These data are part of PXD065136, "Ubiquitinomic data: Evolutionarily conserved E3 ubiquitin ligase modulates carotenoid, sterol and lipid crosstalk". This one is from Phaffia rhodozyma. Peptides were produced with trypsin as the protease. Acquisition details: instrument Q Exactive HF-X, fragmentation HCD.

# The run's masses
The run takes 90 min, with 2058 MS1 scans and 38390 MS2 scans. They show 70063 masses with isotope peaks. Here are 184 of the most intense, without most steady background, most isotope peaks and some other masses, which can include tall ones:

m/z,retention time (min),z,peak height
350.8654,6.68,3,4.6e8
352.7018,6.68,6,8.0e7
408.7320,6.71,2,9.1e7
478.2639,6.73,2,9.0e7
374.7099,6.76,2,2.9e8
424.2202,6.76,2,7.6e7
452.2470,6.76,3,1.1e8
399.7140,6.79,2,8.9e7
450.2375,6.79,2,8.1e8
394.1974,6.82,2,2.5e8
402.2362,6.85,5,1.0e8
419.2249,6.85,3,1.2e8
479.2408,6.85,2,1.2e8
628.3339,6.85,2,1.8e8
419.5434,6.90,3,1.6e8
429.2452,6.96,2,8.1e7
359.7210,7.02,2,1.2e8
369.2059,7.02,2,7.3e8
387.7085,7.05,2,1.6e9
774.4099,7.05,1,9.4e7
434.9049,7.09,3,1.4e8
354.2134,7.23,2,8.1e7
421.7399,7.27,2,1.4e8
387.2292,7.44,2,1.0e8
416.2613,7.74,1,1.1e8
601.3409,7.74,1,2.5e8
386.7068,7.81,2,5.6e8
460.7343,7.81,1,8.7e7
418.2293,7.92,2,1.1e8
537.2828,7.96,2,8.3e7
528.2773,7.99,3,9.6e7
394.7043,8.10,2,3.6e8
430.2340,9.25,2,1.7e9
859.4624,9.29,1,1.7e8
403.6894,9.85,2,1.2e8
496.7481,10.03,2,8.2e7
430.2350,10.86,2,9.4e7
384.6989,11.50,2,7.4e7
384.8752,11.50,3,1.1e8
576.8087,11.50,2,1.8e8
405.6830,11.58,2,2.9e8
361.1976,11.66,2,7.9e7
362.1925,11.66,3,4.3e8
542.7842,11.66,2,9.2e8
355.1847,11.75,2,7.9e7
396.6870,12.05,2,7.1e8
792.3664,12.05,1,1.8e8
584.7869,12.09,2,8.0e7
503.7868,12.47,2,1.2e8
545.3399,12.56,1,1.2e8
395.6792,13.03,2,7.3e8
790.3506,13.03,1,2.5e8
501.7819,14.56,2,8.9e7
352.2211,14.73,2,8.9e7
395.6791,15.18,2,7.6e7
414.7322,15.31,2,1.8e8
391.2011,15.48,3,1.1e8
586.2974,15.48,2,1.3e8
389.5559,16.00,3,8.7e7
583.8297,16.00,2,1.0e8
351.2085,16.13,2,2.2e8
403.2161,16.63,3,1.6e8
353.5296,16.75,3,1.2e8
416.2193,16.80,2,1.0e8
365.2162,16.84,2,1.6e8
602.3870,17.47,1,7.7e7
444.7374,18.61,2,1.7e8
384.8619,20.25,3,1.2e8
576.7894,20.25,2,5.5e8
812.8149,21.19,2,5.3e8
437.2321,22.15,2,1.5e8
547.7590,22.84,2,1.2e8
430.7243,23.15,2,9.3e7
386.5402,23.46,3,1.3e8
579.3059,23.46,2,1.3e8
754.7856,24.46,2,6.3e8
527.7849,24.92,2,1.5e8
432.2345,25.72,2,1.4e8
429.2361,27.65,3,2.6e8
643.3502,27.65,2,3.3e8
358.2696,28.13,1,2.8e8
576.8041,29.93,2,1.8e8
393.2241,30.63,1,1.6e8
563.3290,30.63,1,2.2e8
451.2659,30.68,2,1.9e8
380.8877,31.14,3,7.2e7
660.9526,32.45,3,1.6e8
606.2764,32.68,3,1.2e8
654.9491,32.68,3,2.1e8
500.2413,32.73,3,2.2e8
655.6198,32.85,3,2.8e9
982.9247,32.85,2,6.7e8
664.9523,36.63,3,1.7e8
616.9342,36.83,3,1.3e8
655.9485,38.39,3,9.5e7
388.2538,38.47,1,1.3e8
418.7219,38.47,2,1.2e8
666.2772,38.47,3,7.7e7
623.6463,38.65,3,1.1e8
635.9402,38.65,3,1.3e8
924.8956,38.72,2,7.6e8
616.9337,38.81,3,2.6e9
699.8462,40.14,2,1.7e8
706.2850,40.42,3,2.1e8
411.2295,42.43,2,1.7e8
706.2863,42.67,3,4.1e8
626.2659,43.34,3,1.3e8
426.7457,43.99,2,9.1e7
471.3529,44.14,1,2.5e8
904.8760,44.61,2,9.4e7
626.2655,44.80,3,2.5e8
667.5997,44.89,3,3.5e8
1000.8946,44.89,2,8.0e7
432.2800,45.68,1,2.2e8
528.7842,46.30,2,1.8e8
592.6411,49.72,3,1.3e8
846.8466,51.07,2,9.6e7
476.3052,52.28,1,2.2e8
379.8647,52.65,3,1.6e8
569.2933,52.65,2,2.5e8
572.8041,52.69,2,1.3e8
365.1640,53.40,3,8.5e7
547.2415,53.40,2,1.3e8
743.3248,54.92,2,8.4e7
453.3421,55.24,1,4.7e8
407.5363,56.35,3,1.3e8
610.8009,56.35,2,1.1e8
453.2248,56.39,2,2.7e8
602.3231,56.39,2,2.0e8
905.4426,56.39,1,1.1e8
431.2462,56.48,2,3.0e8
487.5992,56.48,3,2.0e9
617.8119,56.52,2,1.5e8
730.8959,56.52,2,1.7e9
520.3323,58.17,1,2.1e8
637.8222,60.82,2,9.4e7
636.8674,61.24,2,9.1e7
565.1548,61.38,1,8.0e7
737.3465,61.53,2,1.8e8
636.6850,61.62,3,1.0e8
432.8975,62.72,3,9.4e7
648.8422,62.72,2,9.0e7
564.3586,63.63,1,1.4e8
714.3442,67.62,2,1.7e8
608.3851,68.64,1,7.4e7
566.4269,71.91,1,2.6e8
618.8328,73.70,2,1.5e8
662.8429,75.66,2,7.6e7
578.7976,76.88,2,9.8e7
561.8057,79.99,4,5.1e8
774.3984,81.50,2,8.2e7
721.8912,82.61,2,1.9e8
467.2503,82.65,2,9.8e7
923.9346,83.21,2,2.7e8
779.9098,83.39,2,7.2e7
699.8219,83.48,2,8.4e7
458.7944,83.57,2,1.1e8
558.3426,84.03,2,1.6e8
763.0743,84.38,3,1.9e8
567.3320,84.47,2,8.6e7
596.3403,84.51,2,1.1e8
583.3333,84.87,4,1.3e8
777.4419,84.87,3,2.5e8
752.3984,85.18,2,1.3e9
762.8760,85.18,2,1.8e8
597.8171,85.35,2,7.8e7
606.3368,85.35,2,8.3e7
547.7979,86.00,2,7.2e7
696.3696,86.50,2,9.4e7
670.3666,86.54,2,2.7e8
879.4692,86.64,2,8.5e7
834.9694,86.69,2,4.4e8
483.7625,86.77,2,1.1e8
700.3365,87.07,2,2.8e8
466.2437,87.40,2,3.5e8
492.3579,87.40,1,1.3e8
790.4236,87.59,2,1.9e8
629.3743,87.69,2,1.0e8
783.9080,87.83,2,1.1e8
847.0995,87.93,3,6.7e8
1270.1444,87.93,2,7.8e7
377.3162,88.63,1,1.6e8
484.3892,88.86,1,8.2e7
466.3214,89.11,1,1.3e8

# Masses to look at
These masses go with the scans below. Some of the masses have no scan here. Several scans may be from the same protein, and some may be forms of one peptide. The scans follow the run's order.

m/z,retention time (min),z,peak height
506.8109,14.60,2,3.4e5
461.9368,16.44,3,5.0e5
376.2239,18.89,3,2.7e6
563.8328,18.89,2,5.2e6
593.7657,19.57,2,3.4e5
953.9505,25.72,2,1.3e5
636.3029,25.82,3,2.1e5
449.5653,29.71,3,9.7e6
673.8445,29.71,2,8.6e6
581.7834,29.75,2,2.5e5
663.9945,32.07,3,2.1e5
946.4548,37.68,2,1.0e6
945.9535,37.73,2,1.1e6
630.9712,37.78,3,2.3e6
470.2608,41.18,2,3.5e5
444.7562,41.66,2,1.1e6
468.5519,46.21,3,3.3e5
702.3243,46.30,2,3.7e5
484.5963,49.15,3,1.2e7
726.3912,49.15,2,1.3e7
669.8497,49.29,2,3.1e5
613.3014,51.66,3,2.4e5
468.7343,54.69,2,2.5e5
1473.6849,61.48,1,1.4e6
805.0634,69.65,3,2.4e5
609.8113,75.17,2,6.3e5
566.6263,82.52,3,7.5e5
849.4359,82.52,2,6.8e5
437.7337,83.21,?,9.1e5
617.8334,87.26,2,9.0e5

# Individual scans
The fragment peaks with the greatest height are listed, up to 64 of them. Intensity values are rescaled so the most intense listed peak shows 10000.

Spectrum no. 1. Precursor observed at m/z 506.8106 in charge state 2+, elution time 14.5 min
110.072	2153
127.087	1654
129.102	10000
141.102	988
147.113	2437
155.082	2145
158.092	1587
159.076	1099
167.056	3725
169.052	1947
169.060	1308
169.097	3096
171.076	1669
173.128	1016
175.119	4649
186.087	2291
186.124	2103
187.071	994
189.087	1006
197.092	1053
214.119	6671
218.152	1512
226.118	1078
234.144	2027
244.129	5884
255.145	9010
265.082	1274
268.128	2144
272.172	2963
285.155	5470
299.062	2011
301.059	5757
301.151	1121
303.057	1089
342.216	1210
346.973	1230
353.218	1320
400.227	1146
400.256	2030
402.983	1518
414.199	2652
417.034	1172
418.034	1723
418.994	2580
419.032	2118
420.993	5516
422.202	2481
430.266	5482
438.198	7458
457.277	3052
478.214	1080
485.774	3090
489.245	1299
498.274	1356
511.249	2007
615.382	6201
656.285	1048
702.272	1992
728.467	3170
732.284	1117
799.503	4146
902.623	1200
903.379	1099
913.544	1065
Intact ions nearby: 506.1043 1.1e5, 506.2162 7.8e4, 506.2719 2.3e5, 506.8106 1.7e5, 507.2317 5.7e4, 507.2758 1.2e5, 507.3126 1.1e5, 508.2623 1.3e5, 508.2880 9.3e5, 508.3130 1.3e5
Sequences that fit:
1. VNALGKPVSK (99%)
Peak annotations:
ion	m/z
y1-18	129.102
b2	214.119
y6	615.382
y4	430.266
b3	285.155
y8	799.503
y7	728.467
y9^2	457.277
y1	147.113
b3-17	268.128
a2	186.124
y8^2	400.256
y2	234.144
y9	913.544
b2-17	197.092

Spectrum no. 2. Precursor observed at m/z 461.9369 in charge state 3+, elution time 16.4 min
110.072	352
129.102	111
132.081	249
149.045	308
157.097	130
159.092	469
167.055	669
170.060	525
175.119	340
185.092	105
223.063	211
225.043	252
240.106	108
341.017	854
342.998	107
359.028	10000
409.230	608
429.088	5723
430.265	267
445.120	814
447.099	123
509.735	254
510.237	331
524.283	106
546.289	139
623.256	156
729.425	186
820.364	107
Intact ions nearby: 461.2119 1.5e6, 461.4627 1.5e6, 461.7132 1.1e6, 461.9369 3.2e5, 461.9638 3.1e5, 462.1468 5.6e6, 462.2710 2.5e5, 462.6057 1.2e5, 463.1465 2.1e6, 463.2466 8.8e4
Sequences that fit:
1. EKVNALGK(+114.04)PVSK (55%)
Peak annotations:
ion	m/z
y4	430.265
y6	729.425
y1-18	129.102
b5-18	524.283

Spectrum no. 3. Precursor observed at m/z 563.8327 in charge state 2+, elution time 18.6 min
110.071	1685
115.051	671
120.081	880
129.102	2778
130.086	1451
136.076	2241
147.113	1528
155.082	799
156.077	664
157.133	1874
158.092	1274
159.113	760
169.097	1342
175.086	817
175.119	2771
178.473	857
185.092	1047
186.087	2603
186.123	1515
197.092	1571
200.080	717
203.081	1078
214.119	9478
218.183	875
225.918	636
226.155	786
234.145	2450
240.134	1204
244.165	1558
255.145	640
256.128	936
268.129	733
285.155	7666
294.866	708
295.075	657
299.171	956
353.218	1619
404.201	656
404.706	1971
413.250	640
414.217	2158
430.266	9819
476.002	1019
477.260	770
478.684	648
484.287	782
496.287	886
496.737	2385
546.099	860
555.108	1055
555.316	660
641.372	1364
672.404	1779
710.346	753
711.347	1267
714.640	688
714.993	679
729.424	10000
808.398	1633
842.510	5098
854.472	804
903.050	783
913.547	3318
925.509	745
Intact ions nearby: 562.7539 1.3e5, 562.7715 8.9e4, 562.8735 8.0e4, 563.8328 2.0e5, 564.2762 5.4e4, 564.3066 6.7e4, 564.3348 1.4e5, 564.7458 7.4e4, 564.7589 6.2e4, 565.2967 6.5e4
Compared with scan 1, this peptide measures about 114.04 Da heavier. Shared peaks include scan 1's b2, b3, y1, y2 and y4. Moved by the same mass: that scan's y6 to 729.424, y7 to 842.510, y8 to 913.547.
Sequences that fit:
1. VNALGK(+114.04)PVSK (99%)
Peak annotations:
ion	m/z
y6	729.424
y4	430.266
b2	214.119
b3	285.155
y7	842.510
y8	913.547
y1-18	129.102
int. NA	186.087
y2	234.145
y5	672.404
b2-17	197.092
y1	147.113
a2	186.123
y1-17	130.086
int. NA-28	158.092
int. NAL	299.171
int. GK(+114.04)PV	496.287
int. ALGK(+114.04)	484.287
b3-17	268.129
precursor-17^2	555.316
int. LGK(+114.04)	413.250

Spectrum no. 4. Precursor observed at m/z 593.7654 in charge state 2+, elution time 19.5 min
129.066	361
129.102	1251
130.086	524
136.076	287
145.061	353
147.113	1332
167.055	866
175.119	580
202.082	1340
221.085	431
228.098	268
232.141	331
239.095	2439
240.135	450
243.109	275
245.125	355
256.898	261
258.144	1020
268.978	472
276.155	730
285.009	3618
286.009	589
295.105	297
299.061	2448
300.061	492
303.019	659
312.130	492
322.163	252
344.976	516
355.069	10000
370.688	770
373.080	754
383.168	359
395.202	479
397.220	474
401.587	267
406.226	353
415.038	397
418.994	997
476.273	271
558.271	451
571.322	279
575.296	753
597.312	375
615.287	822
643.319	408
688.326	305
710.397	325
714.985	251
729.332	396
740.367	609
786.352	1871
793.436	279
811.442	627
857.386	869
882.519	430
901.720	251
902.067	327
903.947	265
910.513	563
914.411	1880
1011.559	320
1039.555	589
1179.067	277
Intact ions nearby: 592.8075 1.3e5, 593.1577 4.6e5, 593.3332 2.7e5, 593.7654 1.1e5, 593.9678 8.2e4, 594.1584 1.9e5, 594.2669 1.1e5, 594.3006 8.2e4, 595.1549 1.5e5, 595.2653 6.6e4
Sequences that fit:
1. SGGAGAGNGYYGR (99%)
Peak annotations:
ion	m/z
y9	914.411
y7	786.352
b3	202.082
y8	857.386
y5	615.287
y1	175.119
b5-18	312.130
y3	395.202
y4	558.271
y6	729.332
b6-18	383.168
b2	145.061
y2	232.141
imm Y	136.076
int. AGN	243.109

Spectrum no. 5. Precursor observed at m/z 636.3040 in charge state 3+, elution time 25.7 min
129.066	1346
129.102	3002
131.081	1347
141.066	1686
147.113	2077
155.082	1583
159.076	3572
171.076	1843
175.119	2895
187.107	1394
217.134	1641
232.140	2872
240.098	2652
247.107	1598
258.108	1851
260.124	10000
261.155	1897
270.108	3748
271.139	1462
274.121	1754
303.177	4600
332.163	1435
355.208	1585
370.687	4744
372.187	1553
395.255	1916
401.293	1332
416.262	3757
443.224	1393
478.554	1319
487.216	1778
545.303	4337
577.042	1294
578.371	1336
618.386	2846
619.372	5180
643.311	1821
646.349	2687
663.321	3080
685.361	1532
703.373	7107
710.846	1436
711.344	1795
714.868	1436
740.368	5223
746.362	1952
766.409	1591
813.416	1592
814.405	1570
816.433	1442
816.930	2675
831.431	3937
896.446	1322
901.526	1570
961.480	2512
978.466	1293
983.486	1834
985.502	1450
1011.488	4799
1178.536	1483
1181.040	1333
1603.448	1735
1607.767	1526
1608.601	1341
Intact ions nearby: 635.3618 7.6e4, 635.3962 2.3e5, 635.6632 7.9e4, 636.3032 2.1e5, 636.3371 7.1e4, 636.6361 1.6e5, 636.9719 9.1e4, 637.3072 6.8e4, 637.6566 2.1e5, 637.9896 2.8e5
Sequences that fit:
1. ASEQAK(+114.04)EAM(+15.99)QGTEIAGR (99%)
Peak annotations:
ion	m/z
a3	260.124
y7	703.373
y3	303.177
y5	545.303
y8	831.431
y4	416.262
b3-18	270.108
b2	159.076
y1	175.119
y2	232.140
y6	646.349
int. EQ-18	240.098
y13^2	746.362
int. EQ	258.108
b6-18	711.344
b5	487.216
b2-18	141.066
y8-18	813.416
y8-17	814.405
int. K(+114.04)E	372.187
y7-18	685.361
y11	1178.536
y10-64	985.502
y12^2	710.846
int. AK(+114.04)E	443.224
a2	131.081
int. AG	129.066
y9	978.466

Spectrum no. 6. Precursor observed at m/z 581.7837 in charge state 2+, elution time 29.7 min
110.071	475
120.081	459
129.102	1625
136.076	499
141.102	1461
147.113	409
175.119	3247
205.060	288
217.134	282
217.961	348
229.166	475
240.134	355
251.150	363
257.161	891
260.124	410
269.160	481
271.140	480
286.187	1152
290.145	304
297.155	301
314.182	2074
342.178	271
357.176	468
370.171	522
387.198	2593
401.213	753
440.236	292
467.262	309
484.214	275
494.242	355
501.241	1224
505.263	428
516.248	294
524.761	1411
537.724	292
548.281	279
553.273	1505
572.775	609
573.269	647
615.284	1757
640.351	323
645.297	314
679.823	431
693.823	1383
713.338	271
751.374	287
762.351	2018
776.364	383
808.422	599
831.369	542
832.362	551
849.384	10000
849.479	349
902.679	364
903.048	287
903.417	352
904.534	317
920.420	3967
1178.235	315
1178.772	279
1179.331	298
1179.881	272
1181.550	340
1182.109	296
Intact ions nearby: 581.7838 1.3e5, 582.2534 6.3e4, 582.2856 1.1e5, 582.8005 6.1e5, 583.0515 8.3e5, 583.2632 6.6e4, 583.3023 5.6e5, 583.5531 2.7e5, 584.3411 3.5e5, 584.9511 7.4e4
Sequences that fit:
1. K(+114.04)ASFNNPDR (99%)
Peak annotations:
ion	m/z
y7	849.384
y8	920.420
y1	175.119
y3	387.198
b2	314.182
y6	762.351
y5	615.284
y4	501.241
a2	286.187
b3	401.213
precursor-17^2	573.269
precursor-18^2	572.775
y7-17	832.362
y7-18	831.369
y3-17	370.171
imm F	120.081
b6	776.364
b5-17	645.297
y2	290.145
b2-17	297.155
b4	548.281
y4-17	484.214

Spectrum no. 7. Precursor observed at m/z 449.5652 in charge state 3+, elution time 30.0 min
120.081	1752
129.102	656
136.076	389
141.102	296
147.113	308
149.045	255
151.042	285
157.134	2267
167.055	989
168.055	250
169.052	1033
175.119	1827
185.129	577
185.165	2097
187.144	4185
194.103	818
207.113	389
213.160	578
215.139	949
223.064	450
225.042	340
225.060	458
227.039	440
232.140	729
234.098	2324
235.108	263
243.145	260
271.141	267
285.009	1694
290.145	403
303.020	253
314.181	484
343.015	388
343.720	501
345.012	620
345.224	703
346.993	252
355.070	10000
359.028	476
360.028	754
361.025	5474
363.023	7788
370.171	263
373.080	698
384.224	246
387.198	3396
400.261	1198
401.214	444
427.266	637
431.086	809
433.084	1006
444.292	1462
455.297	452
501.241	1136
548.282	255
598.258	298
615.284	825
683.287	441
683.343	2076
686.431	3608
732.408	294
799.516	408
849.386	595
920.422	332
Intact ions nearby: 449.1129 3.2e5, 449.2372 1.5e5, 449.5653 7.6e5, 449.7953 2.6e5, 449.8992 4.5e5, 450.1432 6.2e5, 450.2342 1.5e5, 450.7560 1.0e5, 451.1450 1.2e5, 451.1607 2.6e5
Compared with scan 6, this peptide measures about 184.12 Da heavier. Shared peaks include that scan's y1, y2, y3, y4, y5, y7 and y8. Shifted by that mass: scan 6's b4 to 732.408 (b6 here).
Sequences that fit:
1. ALK(+114.04)ASFNNPDR (99%)
Peak annotations:
ion	m/z
y3	387.198
a2	157.134
y1	175.119
imm F	120.081
y4	501.241
y5	615.284
y3^2	194.103
b3	427.266
y7	849.386
b2	185.129
int. K(+114.04)AS	401.214
y2	290.145
y8	920.422
y5-17	598.258
b6	732.408
y3-17	370.171
int. K(+114.04)ASF	548.282

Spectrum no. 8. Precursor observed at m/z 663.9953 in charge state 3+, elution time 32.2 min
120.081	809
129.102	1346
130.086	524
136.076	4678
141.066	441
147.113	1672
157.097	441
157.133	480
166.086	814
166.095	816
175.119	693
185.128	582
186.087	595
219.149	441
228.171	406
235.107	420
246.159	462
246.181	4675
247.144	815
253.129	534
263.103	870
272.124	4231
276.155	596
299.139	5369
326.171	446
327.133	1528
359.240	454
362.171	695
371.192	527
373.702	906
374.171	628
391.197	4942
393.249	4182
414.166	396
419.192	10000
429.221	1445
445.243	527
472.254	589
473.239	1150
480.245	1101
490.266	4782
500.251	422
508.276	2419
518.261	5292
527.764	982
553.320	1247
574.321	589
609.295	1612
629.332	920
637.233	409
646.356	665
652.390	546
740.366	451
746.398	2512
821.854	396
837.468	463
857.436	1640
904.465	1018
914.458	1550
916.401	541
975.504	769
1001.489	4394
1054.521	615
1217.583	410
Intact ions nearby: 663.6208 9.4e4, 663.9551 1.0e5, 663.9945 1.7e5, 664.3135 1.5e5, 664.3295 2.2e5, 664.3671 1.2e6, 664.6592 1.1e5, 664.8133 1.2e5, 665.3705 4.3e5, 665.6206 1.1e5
Sequences that fit:
1. LAEGQESSNVASAPMTK(+114.04)R (90%)
Peak annotations:
ion	m/z
y5	746.398
y7	904.465
y5^2	373.702
y8	975.504
y1	175.119
b2	185.128
b9	916.401
b4	371.192
a2	157.133
Another precursor seems to contribute: YYSGPGEAQEVK (2+, m/z 664.31): y1 147.113, y2 246.181, b2 327.133, b3 414.166, y5 574.321, y8 857.436, y9 914.458, y10 1001.489

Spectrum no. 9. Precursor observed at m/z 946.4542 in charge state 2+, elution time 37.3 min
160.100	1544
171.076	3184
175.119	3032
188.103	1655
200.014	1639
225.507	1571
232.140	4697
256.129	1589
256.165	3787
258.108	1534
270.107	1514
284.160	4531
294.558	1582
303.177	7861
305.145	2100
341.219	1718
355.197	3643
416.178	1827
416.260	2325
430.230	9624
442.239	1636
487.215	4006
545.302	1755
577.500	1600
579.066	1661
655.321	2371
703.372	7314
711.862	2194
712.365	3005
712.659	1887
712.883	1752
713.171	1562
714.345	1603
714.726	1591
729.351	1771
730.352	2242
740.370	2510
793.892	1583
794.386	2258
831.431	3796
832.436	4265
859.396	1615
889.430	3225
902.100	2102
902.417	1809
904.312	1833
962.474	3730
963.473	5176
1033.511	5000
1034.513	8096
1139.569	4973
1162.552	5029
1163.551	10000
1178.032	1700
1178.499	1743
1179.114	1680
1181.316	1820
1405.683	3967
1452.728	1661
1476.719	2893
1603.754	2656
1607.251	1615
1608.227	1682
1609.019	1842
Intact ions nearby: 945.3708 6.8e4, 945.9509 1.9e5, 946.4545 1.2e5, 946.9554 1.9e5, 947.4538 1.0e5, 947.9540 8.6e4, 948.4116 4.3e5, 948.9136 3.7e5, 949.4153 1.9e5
Sequences that fit:
1. ASEQAK(+114.04)EAMQGTEIAGR with an M+1 precursor (99%)
Peak annotations:
ion	m/z
y11 13C	1163.551
y10 13C	1034.513
y3	303.177
y7	703.372
y9 13C	963.473
y11	1162.552
y10	1033.511
y2	232.140
y8 13C	832.436
b5	487.215
y8	831.431
y9	962.474
y1	175.119
y4	416.260
b6 13C	730.352
b4	416.178
b6	729.351
y5	545.302
int. QAK(+114.04)	442.239
b3-18	270.107

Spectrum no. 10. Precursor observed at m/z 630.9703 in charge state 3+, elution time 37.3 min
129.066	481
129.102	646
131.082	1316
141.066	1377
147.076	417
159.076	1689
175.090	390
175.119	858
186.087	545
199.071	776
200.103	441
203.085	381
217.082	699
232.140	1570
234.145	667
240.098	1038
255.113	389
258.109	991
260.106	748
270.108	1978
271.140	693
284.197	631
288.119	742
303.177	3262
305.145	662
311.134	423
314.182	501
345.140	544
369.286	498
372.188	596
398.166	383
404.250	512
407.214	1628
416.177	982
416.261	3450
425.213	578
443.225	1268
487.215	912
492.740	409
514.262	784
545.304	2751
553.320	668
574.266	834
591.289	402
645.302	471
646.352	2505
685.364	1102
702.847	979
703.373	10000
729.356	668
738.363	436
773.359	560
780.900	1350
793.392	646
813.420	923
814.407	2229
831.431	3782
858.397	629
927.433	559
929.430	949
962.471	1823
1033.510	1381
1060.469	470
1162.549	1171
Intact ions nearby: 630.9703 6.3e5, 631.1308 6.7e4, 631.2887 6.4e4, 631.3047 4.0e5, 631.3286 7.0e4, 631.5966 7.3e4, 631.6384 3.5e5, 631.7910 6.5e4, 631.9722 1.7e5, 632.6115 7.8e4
Against scan 5, this peptide measures about 16.00 Da lighter. The peaks in common include that scan's y1, y2, y3, y4, y5, y6, y7 and y8. Moved by the same mass, divided by the ion's charge: scan 5's y9 to 962.471, y11 to 1162.549, y12^2 to 702.847, y13^2 to 738.363.
Sequences that fit:
1. ASEQAK(+114.04)EAMQGTEIAGR (99%)
Peak annotations:
ion	m/z
y7	703.373
y8	831.431
y4	416.261
y3	303.177
y5	545.304
y6	646.352
y8-17	814.407
b3-18	270.108
y9	962.471
b2	159.076
y8-18^2	407.214
y2	232.140
y10	1033.510
b2-18	141.066
a2	131.082
int. AK(+114.04)E	443.225
y11	1162.549
y7-18	685.364
int. EQ-18	240.098
int. EQ	258.109
b4	416.177
y12^2	702.847
b8	929.430
y8-18	813.420
b5	487.215
y1	175.119
int. K(+114.04)EAM	574.266
int. AK(+114.04)EA	514.262
int. SE-18	199.071
int. MQ	260.106
b3	288.119
int. SE	217.082
b6	729.356
y14-18^2	793.392
b7	858.397
int. K(+114.04)E	372.188
int. AK(+114.04)E-18	425.213
int. QG	186.087
int. SEQ	345.140
int. AK(+114.04)	314.182
int. AG	129.066
b9	1060.469
int. QA	200.103
y13^2	738.363
int. AM-28	175.090
b4-18	398.166
int. AM	203.085

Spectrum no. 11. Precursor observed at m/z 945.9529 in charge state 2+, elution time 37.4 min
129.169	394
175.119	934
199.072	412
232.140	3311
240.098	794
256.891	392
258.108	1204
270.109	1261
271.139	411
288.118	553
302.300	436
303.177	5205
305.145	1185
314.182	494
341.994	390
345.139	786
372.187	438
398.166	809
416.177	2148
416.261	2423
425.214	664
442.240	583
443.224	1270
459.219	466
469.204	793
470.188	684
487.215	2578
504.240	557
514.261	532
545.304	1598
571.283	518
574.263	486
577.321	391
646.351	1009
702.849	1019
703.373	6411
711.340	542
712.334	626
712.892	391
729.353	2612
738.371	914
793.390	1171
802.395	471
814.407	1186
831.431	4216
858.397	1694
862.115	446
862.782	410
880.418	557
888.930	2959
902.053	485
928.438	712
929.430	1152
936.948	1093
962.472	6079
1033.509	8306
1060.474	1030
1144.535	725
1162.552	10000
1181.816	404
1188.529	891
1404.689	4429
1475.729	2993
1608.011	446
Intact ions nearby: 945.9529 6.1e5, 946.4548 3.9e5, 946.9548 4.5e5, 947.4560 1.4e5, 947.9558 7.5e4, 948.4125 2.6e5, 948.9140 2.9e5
Same neutral mass as scan 10, in a different charge state and at about the same time. The peaks in common include that scan's y6, y7, y8, y9, y10, y11, y12^2 and y13^2.
Sequences that fit:
1. ASEQAK(+114.04)EAMQGTEIAGR (99%)
Peak annotations:
ion	m/z
y11	1162.552
y10	1033.509
y7	703.373
y9	962.472
y3	303.177
y12	1404.689
y8	831.431
y2	232.140
y13	1475.729
b6	729.353
b5	487.215
y4	416.261
b4	416.177
b7	858.397
y5	545.304
int. AK(+114.04)E	443.224
b3-18	270.109
int. EQ	258.108
y8-17	814.407
y14-18^2	793.390
b8	929.430
precursor-18^2	936.948
b9	1060.474
y12^2	702.849
y6	646.351
y1	175.119
y13^2	738.371
b10	1188.529
b4-18	398.166
int. EQ-18	240.098
b5-18	469.204
int. SEQ	345.139
y11-18	1144.535
b5-17	470.188
int. AK(+114.04)E-18	425.214
int. QAK(+114.04)	442.240
b3	288.118
b6-18	711.340
int. AK(+114.04)EA	514.261
int. EQAK(+114.04)	571.283
int. AK(+114.04)	314.182
int. K(+114.04)EAM	574.263
y14^2	802.395
a5	459.219
int. K(+114.04)E	372.187

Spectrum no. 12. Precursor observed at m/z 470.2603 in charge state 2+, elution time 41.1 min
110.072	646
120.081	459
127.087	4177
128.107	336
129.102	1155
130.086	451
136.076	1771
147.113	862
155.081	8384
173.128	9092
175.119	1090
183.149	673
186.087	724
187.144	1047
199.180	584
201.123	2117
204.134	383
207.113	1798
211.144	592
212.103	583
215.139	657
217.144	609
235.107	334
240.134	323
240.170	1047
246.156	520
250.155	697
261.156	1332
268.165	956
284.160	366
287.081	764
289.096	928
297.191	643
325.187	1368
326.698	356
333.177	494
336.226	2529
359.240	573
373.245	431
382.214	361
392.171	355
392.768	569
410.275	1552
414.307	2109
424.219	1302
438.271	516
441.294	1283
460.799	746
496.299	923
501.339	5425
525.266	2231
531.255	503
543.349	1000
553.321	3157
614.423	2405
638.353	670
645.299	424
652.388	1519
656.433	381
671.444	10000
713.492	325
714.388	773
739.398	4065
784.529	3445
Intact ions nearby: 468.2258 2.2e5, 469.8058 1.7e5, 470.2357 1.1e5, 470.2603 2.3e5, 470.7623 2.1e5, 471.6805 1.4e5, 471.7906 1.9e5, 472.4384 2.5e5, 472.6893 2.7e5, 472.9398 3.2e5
Sequences that fit:
1. SITITYGGK (99%)
Peak annotations:
ion	m/z
a2	173.128
y7	739.398
y5	525.266
b2	201.123
imm Y	136.076
y3	261.156
y4	424.219
y1-18	129.102
y1	147.113
y6	638.353
y1-17	130.086
y2	204.134
b3-18	284.160

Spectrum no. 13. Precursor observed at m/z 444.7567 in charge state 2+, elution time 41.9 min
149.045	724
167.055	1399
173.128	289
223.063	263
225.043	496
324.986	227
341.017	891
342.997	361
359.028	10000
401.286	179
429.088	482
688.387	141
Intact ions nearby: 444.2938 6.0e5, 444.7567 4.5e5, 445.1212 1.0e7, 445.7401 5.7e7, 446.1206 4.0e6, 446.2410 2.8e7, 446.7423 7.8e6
Sequences that fit:
1. TVAEIDIK (60%)
Peak annotations:
ion	m/z
a2	173.128
y6	688.387

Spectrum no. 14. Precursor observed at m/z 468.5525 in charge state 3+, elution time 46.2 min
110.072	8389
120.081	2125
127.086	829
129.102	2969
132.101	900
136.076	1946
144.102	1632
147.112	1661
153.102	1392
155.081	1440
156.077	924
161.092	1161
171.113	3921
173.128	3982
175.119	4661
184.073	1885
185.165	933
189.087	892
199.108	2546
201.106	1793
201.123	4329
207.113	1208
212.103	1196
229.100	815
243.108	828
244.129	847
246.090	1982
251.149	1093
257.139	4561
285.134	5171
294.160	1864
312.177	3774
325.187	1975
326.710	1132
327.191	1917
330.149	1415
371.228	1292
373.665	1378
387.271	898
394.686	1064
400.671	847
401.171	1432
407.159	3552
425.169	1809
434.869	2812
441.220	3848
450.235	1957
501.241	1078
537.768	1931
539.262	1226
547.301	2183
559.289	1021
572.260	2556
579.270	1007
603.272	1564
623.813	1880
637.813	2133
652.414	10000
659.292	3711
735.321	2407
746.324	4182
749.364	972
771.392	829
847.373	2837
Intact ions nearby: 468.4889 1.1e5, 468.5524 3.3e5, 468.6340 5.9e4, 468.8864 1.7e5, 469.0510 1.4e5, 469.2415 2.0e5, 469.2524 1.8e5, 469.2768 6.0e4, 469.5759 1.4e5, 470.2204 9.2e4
Sequences that fit:
1. TPMGGLTSSMEHR (99%)
Peak annotations:
ion	m/z
imm H	110.072
y1	175.119
y6	746.324
a2	171.113
y3	441.220
y2	312.177
y5	659.292
int. TSSM	407.159
y7	847.373
y12^3	434.869
y4	572.260
b2	199.108
int. MGG	246.090
y11^2	603.272
b3	330.149
y6^2	373.665
b6-18	539.262

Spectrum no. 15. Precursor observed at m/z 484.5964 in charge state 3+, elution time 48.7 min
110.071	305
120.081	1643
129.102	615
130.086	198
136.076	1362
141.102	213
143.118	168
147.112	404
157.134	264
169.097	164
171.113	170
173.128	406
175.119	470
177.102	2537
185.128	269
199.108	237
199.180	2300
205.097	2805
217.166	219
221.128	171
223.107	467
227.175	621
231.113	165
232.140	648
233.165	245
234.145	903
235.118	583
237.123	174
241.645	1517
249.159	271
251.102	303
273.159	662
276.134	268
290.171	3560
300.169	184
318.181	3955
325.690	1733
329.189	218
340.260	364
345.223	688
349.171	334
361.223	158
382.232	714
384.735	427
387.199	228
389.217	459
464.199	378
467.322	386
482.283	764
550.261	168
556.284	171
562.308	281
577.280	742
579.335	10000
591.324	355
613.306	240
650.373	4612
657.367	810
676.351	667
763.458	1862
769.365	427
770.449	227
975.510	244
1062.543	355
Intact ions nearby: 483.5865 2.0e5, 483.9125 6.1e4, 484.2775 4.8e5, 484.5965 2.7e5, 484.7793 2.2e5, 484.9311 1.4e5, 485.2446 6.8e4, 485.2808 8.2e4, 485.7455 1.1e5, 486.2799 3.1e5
Sequences that fit:
1. LIYSGK(+114.04)VLDDSK (99%)
Peak annotations:
ion	m/z
a2	199.180
imm Y	136.076
y2	234.145
y5	577.280
y6	676.351
b2	227.175
y1-18	129.102
y1	147.112
y4	464.199
y9	1062.543
y3	349.171
y8	975.510
y10^2	613.306
y1-17	130.086

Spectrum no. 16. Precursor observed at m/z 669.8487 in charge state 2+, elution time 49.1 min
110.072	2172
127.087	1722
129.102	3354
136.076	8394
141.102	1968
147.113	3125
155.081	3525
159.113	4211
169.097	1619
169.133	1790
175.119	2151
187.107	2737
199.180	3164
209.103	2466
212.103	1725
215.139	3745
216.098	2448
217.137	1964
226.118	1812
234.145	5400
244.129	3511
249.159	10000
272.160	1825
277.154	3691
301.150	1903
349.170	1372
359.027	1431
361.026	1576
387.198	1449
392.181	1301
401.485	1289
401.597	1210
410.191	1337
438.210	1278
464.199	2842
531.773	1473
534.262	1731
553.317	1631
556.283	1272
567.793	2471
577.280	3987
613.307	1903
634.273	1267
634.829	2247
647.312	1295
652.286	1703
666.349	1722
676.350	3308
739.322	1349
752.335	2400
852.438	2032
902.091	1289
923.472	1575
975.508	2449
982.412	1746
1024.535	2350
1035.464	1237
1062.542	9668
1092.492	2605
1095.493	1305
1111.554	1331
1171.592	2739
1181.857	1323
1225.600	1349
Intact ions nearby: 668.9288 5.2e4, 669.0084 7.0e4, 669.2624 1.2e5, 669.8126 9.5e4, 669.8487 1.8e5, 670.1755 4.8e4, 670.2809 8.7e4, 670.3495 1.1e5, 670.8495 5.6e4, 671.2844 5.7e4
Against scan 15, the neutral mass is about 113.08 Da lighter. Shared peaks include that scan's y2, y3, y4, y5, y6, y8, y9 and y10^2.
Sequences that fit:
1. IYSGK(+114.04)VLDDSK (99%)
Peak annotations:
ion	m/z
a2	249.159
y9	1062.542
imm Y	136.076
y2	234.145
y5	577.280
b2	277.154
y1-18	129.102
y6	676.350
y1	147.113
y4	464.199
y8	975.508
y10^2	613.307
y9^2	531.773
int. SGK(+114.04)	387.198
y3	349.170
y10	1225.600

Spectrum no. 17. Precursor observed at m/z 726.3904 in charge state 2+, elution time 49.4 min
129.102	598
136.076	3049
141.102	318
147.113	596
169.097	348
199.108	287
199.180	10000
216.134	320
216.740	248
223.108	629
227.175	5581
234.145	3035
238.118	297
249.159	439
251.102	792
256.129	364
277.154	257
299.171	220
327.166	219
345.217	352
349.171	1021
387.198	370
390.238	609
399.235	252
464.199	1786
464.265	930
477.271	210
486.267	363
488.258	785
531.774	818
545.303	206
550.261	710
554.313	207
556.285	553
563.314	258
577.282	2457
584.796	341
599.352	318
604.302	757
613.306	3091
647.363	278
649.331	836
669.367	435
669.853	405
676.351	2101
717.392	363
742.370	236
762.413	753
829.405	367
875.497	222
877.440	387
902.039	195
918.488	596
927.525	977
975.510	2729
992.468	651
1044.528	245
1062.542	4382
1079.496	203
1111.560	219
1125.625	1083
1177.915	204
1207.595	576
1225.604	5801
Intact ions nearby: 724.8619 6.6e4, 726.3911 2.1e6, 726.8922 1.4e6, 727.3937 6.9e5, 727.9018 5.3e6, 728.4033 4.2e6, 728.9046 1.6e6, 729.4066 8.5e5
The same neutral mass as scan 15, at another charge. Shared peaks include that scan's y2, y3, y4, y5, y6, y8, y9 and y10^2.
Sequences that fit:
1. LIYSGK(+114.04)VLDDSK (99%)
Peak annotations:
ion	m/z
a2	199.180
y10	1225.604
b2	227.175
y9	1062.542
y10^2	613.306
imm Y	136.076
y2	234.145
y8	975.510
y5	577.282
y6	676.351
y4	464.199
y3	349.171
y9^2	531.774
int. YS	251.102
y8^2	488.258
y10-18^2	604.302
int. YSGK(+114.04)	550.261
int. YS-28	223.108
b3	390.238
y1-18	129.102
y1	147.113
y7	918.488
y10-18	1207.595
int. IY-28	249.159
y11^2	669.853
int. SGK(+114.04)	387.198
int. SGK(+114.04)V	486.267
y2-18	216.134
int. IY	277.154
int. GK(+114.04)V	399.235
y9-18	1044.528
b7	875.497
b4	477.271

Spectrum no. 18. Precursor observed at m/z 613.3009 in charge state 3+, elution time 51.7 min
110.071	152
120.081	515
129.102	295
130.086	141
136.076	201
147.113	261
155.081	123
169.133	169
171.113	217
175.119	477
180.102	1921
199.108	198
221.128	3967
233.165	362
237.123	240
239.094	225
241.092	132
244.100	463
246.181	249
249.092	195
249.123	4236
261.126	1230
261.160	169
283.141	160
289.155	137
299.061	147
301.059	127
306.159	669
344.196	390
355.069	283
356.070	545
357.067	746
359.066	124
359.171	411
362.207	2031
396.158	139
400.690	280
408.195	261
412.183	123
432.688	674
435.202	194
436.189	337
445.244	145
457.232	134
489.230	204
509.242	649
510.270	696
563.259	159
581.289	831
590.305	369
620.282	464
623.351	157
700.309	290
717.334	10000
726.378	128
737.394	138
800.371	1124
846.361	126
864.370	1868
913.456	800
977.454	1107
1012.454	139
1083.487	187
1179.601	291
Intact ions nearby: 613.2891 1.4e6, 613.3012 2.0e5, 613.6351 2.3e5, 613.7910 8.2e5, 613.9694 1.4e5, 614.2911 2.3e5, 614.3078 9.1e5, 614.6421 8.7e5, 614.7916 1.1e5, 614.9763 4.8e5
Sequences that fit:
1. AGVDGK(+114.04)LAC(+57.02)DNITYAR (90%)
Peak annotations:
ion	m/z
y4	510.270
y1	175.119
imm Y	136.076
y9	1083.487
y5	623.351
y8	1012.454
y6	737.394
Another precursor seems to contribute: TFIM(+15.99)PGQEMR (2+, m/z 613.29): b2 249.123, y2 306.159, b3 362.207, y3 435.202, b4 509.242, y4 563.259, y5 620.282, y6 717.334, y7 864.370, y8 977.454

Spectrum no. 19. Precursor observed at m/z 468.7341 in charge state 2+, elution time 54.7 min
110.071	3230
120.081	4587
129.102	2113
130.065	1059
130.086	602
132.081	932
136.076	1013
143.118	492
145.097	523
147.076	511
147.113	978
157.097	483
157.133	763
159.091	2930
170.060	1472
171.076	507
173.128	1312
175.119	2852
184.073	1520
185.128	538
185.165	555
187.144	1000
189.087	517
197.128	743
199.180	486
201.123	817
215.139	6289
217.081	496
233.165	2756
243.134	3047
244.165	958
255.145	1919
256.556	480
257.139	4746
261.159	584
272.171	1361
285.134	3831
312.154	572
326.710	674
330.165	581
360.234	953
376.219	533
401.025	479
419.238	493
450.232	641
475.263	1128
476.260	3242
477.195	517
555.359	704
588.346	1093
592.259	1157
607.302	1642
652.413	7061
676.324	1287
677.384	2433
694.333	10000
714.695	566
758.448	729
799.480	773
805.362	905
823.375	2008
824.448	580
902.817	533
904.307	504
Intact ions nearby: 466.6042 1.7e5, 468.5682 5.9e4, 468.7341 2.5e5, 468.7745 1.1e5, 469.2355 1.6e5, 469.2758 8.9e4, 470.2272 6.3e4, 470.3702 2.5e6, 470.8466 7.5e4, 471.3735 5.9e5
Sequences that fit:
1. LESMGFPR (99%)
Peak annotations:
ion	m/z
y6	694.333
a2	215.139
imm F	120.081
y4	476.260
b2	243.134
y1	175.119
y7	823.375
y2-17	255.145
y5	607.302
y2	272.171
y6-18	676.324
y7-18	805.362
b3	330.165
b3-18	312.154
int. ES-28	189.087
int. ES	217.081
y3	419.238

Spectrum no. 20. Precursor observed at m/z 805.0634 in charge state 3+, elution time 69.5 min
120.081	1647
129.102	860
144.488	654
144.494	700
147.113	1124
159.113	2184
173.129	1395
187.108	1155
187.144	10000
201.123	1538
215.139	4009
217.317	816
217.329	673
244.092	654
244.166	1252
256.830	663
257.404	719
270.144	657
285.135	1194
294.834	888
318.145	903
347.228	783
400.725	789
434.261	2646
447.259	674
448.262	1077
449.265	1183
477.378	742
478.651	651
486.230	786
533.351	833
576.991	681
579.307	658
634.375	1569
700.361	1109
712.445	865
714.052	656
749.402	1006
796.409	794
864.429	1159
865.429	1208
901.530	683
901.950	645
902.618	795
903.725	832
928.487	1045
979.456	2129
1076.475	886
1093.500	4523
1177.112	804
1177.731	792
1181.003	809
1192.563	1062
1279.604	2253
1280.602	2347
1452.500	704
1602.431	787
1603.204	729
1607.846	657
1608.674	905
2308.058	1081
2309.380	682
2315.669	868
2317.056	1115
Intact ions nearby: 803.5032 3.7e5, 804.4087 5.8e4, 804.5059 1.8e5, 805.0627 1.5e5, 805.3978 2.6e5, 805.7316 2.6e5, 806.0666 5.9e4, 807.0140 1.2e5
Sequences that fit:
1. TLDQK(+114.04)SFTVSVNDDDSISTVK (99%)
Peak annotations:
ion	m/z
a2	187.144
y10	1093.500
b2	215.139
y4	434.261
y12 13C	1280.602
y12	1279.604
int. VS-28	159.113
y9	979.456
imm F	120.081
y6	634.375
int. TV	201.123
int. TV-28	173.129
y8 13C	865.429
y8	864.429
int. VS	187.108
y1	147.113
b5	700.361
y11	1192.563
y7	749.402
y10-17	1076.475
y1-18	129.102
int. DQK(+114.04)	486.230
y3	347.228
int. DQ	244.092

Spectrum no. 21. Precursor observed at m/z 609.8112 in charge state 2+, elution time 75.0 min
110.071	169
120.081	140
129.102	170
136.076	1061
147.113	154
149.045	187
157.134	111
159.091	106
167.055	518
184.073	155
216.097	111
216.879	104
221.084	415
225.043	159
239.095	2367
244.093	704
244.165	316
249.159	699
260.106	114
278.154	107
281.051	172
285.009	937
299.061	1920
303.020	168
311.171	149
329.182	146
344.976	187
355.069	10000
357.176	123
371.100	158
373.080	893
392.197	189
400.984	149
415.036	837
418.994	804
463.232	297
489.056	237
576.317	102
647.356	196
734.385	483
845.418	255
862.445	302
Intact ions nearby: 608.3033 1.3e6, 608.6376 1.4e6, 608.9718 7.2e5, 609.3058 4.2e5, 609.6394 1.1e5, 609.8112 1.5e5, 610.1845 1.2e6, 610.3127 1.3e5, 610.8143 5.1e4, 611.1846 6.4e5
Sequences that fit:
1. GDALQSAIANMK (90%)
Peak annotations:
ion	m/z
b3	244.093
y7	734.385
y8	862.445
y4	463.232
y8-17	845.418
y6	647.356
y3	392.197
y1-18	129.102
y1	147.113
a4	329.182
b4	357.176
a3	216.097
y2	278.154
y5	576.317

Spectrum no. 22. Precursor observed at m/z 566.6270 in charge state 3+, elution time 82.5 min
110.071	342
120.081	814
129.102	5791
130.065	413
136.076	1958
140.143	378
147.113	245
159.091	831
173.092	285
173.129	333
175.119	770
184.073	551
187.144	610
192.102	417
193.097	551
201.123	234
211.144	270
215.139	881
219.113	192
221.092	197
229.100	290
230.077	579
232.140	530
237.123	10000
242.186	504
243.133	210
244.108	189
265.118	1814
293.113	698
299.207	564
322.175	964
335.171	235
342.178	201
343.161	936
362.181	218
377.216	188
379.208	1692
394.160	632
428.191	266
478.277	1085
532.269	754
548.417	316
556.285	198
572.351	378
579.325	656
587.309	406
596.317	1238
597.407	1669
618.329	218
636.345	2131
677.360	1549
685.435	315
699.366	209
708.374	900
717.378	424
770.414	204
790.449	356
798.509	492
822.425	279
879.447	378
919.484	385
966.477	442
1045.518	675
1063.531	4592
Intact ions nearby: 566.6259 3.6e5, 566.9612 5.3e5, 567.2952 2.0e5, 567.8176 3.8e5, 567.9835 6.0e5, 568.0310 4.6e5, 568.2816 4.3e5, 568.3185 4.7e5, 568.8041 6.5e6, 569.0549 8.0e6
Sequences that fit:
1. TYEIKPSGWGTVFGR (99%)
Peak annotations:
ion	m/z
a2	237.123
y10	1063.531
y6	636.345
imm Y	136.076
b2	265.118
y3	379.208
y11^2	596.317
y4	478.277
y13-18^2	708.374
int. EI-28	215.139
imm W	159.091
imm F	120.081
y1	175.119
y10^2	532.269
int. YE	293.113
y5	579.325
b3	394.160
y2	232.140
int. IK	242.186
y9	966.477
y13^2	717.378
y11-18^2	587.309
y8	879.447
int. TV-28	173.129
y7	822.425
int. PSGW	428.191
int. TV	201.123
y3-17	362.181
y6-18	618.329
int. EI	243.133
int. GW	244.108

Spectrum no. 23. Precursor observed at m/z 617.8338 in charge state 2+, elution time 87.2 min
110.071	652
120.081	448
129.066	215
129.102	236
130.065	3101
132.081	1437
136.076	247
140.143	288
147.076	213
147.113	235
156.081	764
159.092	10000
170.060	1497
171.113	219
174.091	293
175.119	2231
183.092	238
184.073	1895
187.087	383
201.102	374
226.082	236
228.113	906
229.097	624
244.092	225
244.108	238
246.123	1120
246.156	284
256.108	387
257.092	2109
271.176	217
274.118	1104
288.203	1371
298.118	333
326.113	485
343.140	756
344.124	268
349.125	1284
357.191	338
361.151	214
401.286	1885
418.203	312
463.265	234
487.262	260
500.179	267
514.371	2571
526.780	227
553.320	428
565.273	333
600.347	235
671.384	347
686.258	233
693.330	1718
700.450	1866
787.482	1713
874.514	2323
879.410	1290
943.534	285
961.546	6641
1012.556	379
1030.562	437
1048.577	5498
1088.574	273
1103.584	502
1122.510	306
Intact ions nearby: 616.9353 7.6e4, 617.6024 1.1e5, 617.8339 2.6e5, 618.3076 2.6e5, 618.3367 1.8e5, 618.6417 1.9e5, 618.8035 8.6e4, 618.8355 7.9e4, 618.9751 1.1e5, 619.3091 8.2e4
Sequences that fit:
1. WSSSSWLLLR (99%)
Peak annotations:
ion	m/z
imm W	159.092
y8	961.546
y9	1048.577
y4	514.371
y7	874.514
y1	175.119
y3	401.286
y5	700.450
y6	787.482
y2	288.203
a2	246.123
b2	274.118
b3-18	343.140
y9-18	1030.562
b2-18	256.108
y8-18	943.534
y2-17	271.176
b3	361.151

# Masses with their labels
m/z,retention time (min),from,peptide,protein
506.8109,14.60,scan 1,VNALGKPVSK,UV excision repair protein RAD23 (A0A0F7SH83)
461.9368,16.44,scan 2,EKVNALGK(+114.04)PVSK (uncertain),"UV excision repair protein RAD23 (A0A0F7SH83), if the peptide is right"
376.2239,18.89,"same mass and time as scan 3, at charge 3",VNALGK(+114.04)PVSK,UV excision repair protein RAD23 (A0A0F7SH83)
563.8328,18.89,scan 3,VNALGK(+114.04)PVSK,UV excision repair protein RAD23 (A0A0F7SH83)
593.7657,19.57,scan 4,SGGAGAGNGYYGR,"Protein Mei2, essential for commitment to meiosis, and related proteins (A0A0F7SJK0)"
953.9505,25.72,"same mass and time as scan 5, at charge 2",ASEQAK(+114.04)EAM(+15.99)QGTEIAGR,"Protein Mei2, essential for commitment to meiosis, and related proteins (A0A0F7SJK0)"
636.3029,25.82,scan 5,ASEQAK(+114.04)EAM(+15.99)QGTEIAGR,"Protein Mei2, essential for commitment to meiosis, and related proteins (A0A0F7SJK0)"
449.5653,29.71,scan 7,ALK(+114.04)ASFNNPDR,UV excision repair protein RAD23 (A0A0F7SH83)
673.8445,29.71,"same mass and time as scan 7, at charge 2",ALK(+114.04)ASFNNPDR,UV excision repair protein RAD23 (A0A0F7SH83)
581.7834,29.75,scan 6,K(+114.04)ASFNNPDR,UV excision repair protein RAD23 (A0A0F7SH83)
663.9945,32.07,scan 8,LAEGQESSNVASAPMTK(+114.04)R,BZIP domain-containing protein (A0A0F7SMN9)
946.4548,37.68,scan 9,ASEQAK(+114.04)EAMQGTEIAGR with an M+1 precursor,"Protein Mei2, essential for commitment to meiosis, and related proteins (A0A0F7SJK0)"
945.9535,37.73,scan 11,ASEQAK(+114.04)EAMQGTEIAGR,"Protein Mei2, essential for commitment to meiosis, and related proteins (A0A0F7SJK0)"
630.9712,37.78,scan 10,ASEQAK(+114.04)EAMQGTEIAGR,"Protein Mei2, essential for commitment to meiosis, and related proteins (A0A0F7SJK0)"
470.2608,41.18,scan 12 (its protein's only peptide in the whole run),SITITYGGK,"RNA polymerase II, large subunit (A0A0F7SEU8) (rests on one peptide)"
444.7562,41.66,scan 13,TVAEIDIK (uncertain),"UV excision repair protein RAD23 (A0A0F7SH83), if the peptide is right"
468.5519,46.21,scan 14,TPMGGLTSSMEHR,BZIP domain-containing protein (A0A0F7SMN9)
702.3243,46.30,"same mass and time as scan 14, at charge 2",TPMGGLTSSMEHR,BZIP domain-containing protein (A0A0F7SMN9)
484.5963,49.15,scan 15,LIYSGK(+114.04)VLDDSK,UV excision repair protein RAD23 (A0A0F7SH83)
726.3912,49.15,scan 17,LIYSGK(+114.04)VLDDSK,UV excision repair protein RAD23 (A0A0F7SH83)
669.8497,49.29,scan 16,IYSGK(+114.04)VLDDSK,UV excision repair protein RAD23 (A0A0F7SH83)
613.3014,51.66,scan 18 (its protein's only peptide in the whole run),AGVDGK(+114.04)LAC(+57.02)DNITYAR,Family atpase dmc1 (A0A0F7SUN5) (rests on one peptide)
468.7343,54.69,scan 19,LESMGFPR,UV excision repair protein RAD23 (A0A0F7SH83)
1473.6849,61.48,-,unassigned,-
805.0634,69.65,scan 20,TLDQK(+114.04)SFTVSVNDDDSISTVK,UV excision repair protein RAD23 (A0A0F7SH83)
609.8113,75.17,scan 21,GDALQSAIANMK,UV excision repair protein RAD23 (A0A0F7SH83)
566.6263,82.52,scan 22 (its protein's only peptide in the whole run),TYEIKPSGWGTVFGR,"Spindle pole body protein, contains UNC-84 domain (A0A0F7SVW9) (rests on one peptide)"
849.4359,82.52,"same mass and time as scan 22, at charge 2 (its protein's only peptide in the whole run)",TYEIKPSGWGTVFGR,"Spindle pole body protein, contains UNC-84 domain (A0A0F7SVW9) (rests on one peptide)"
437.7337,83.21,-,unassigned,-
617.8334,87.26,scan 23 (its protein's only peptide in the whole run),WSSSSWLLLR,p-loop containing nucleoside triphosphate hydrolase (A0A0F7SVJ4) (rests on one peptide)

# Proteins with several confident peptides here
- Scans 1, 3, 6, 7, 15, 16, 17, 19, 20 and 21: 8 peptides of UV excision repair protein RAD23 (A0A0F7SH83, Phaffia rhodozyma). These scans cover residues 9-29, 32-53, 146-157, 169-179 and 378-385 of its 415 residues. Scans 2 and 13 may belong here too.
- Scans 4, 5, 9, 10 and 11: 2 peptides of Protein Mei2, essential for commitment to meiosis, and related proteins (A0A0F7SJK0, Phaffia rhodozyma). These scans cover residues 205-221 and 422-434 of its 774 residues.
- Scans 8 and 14: 2 peptides of BZIP domain-containing protein (A0A0F7SMN9, Phaffia rhodozyma). These scans cover residues 405-422 and 636-648 of its 667 residues.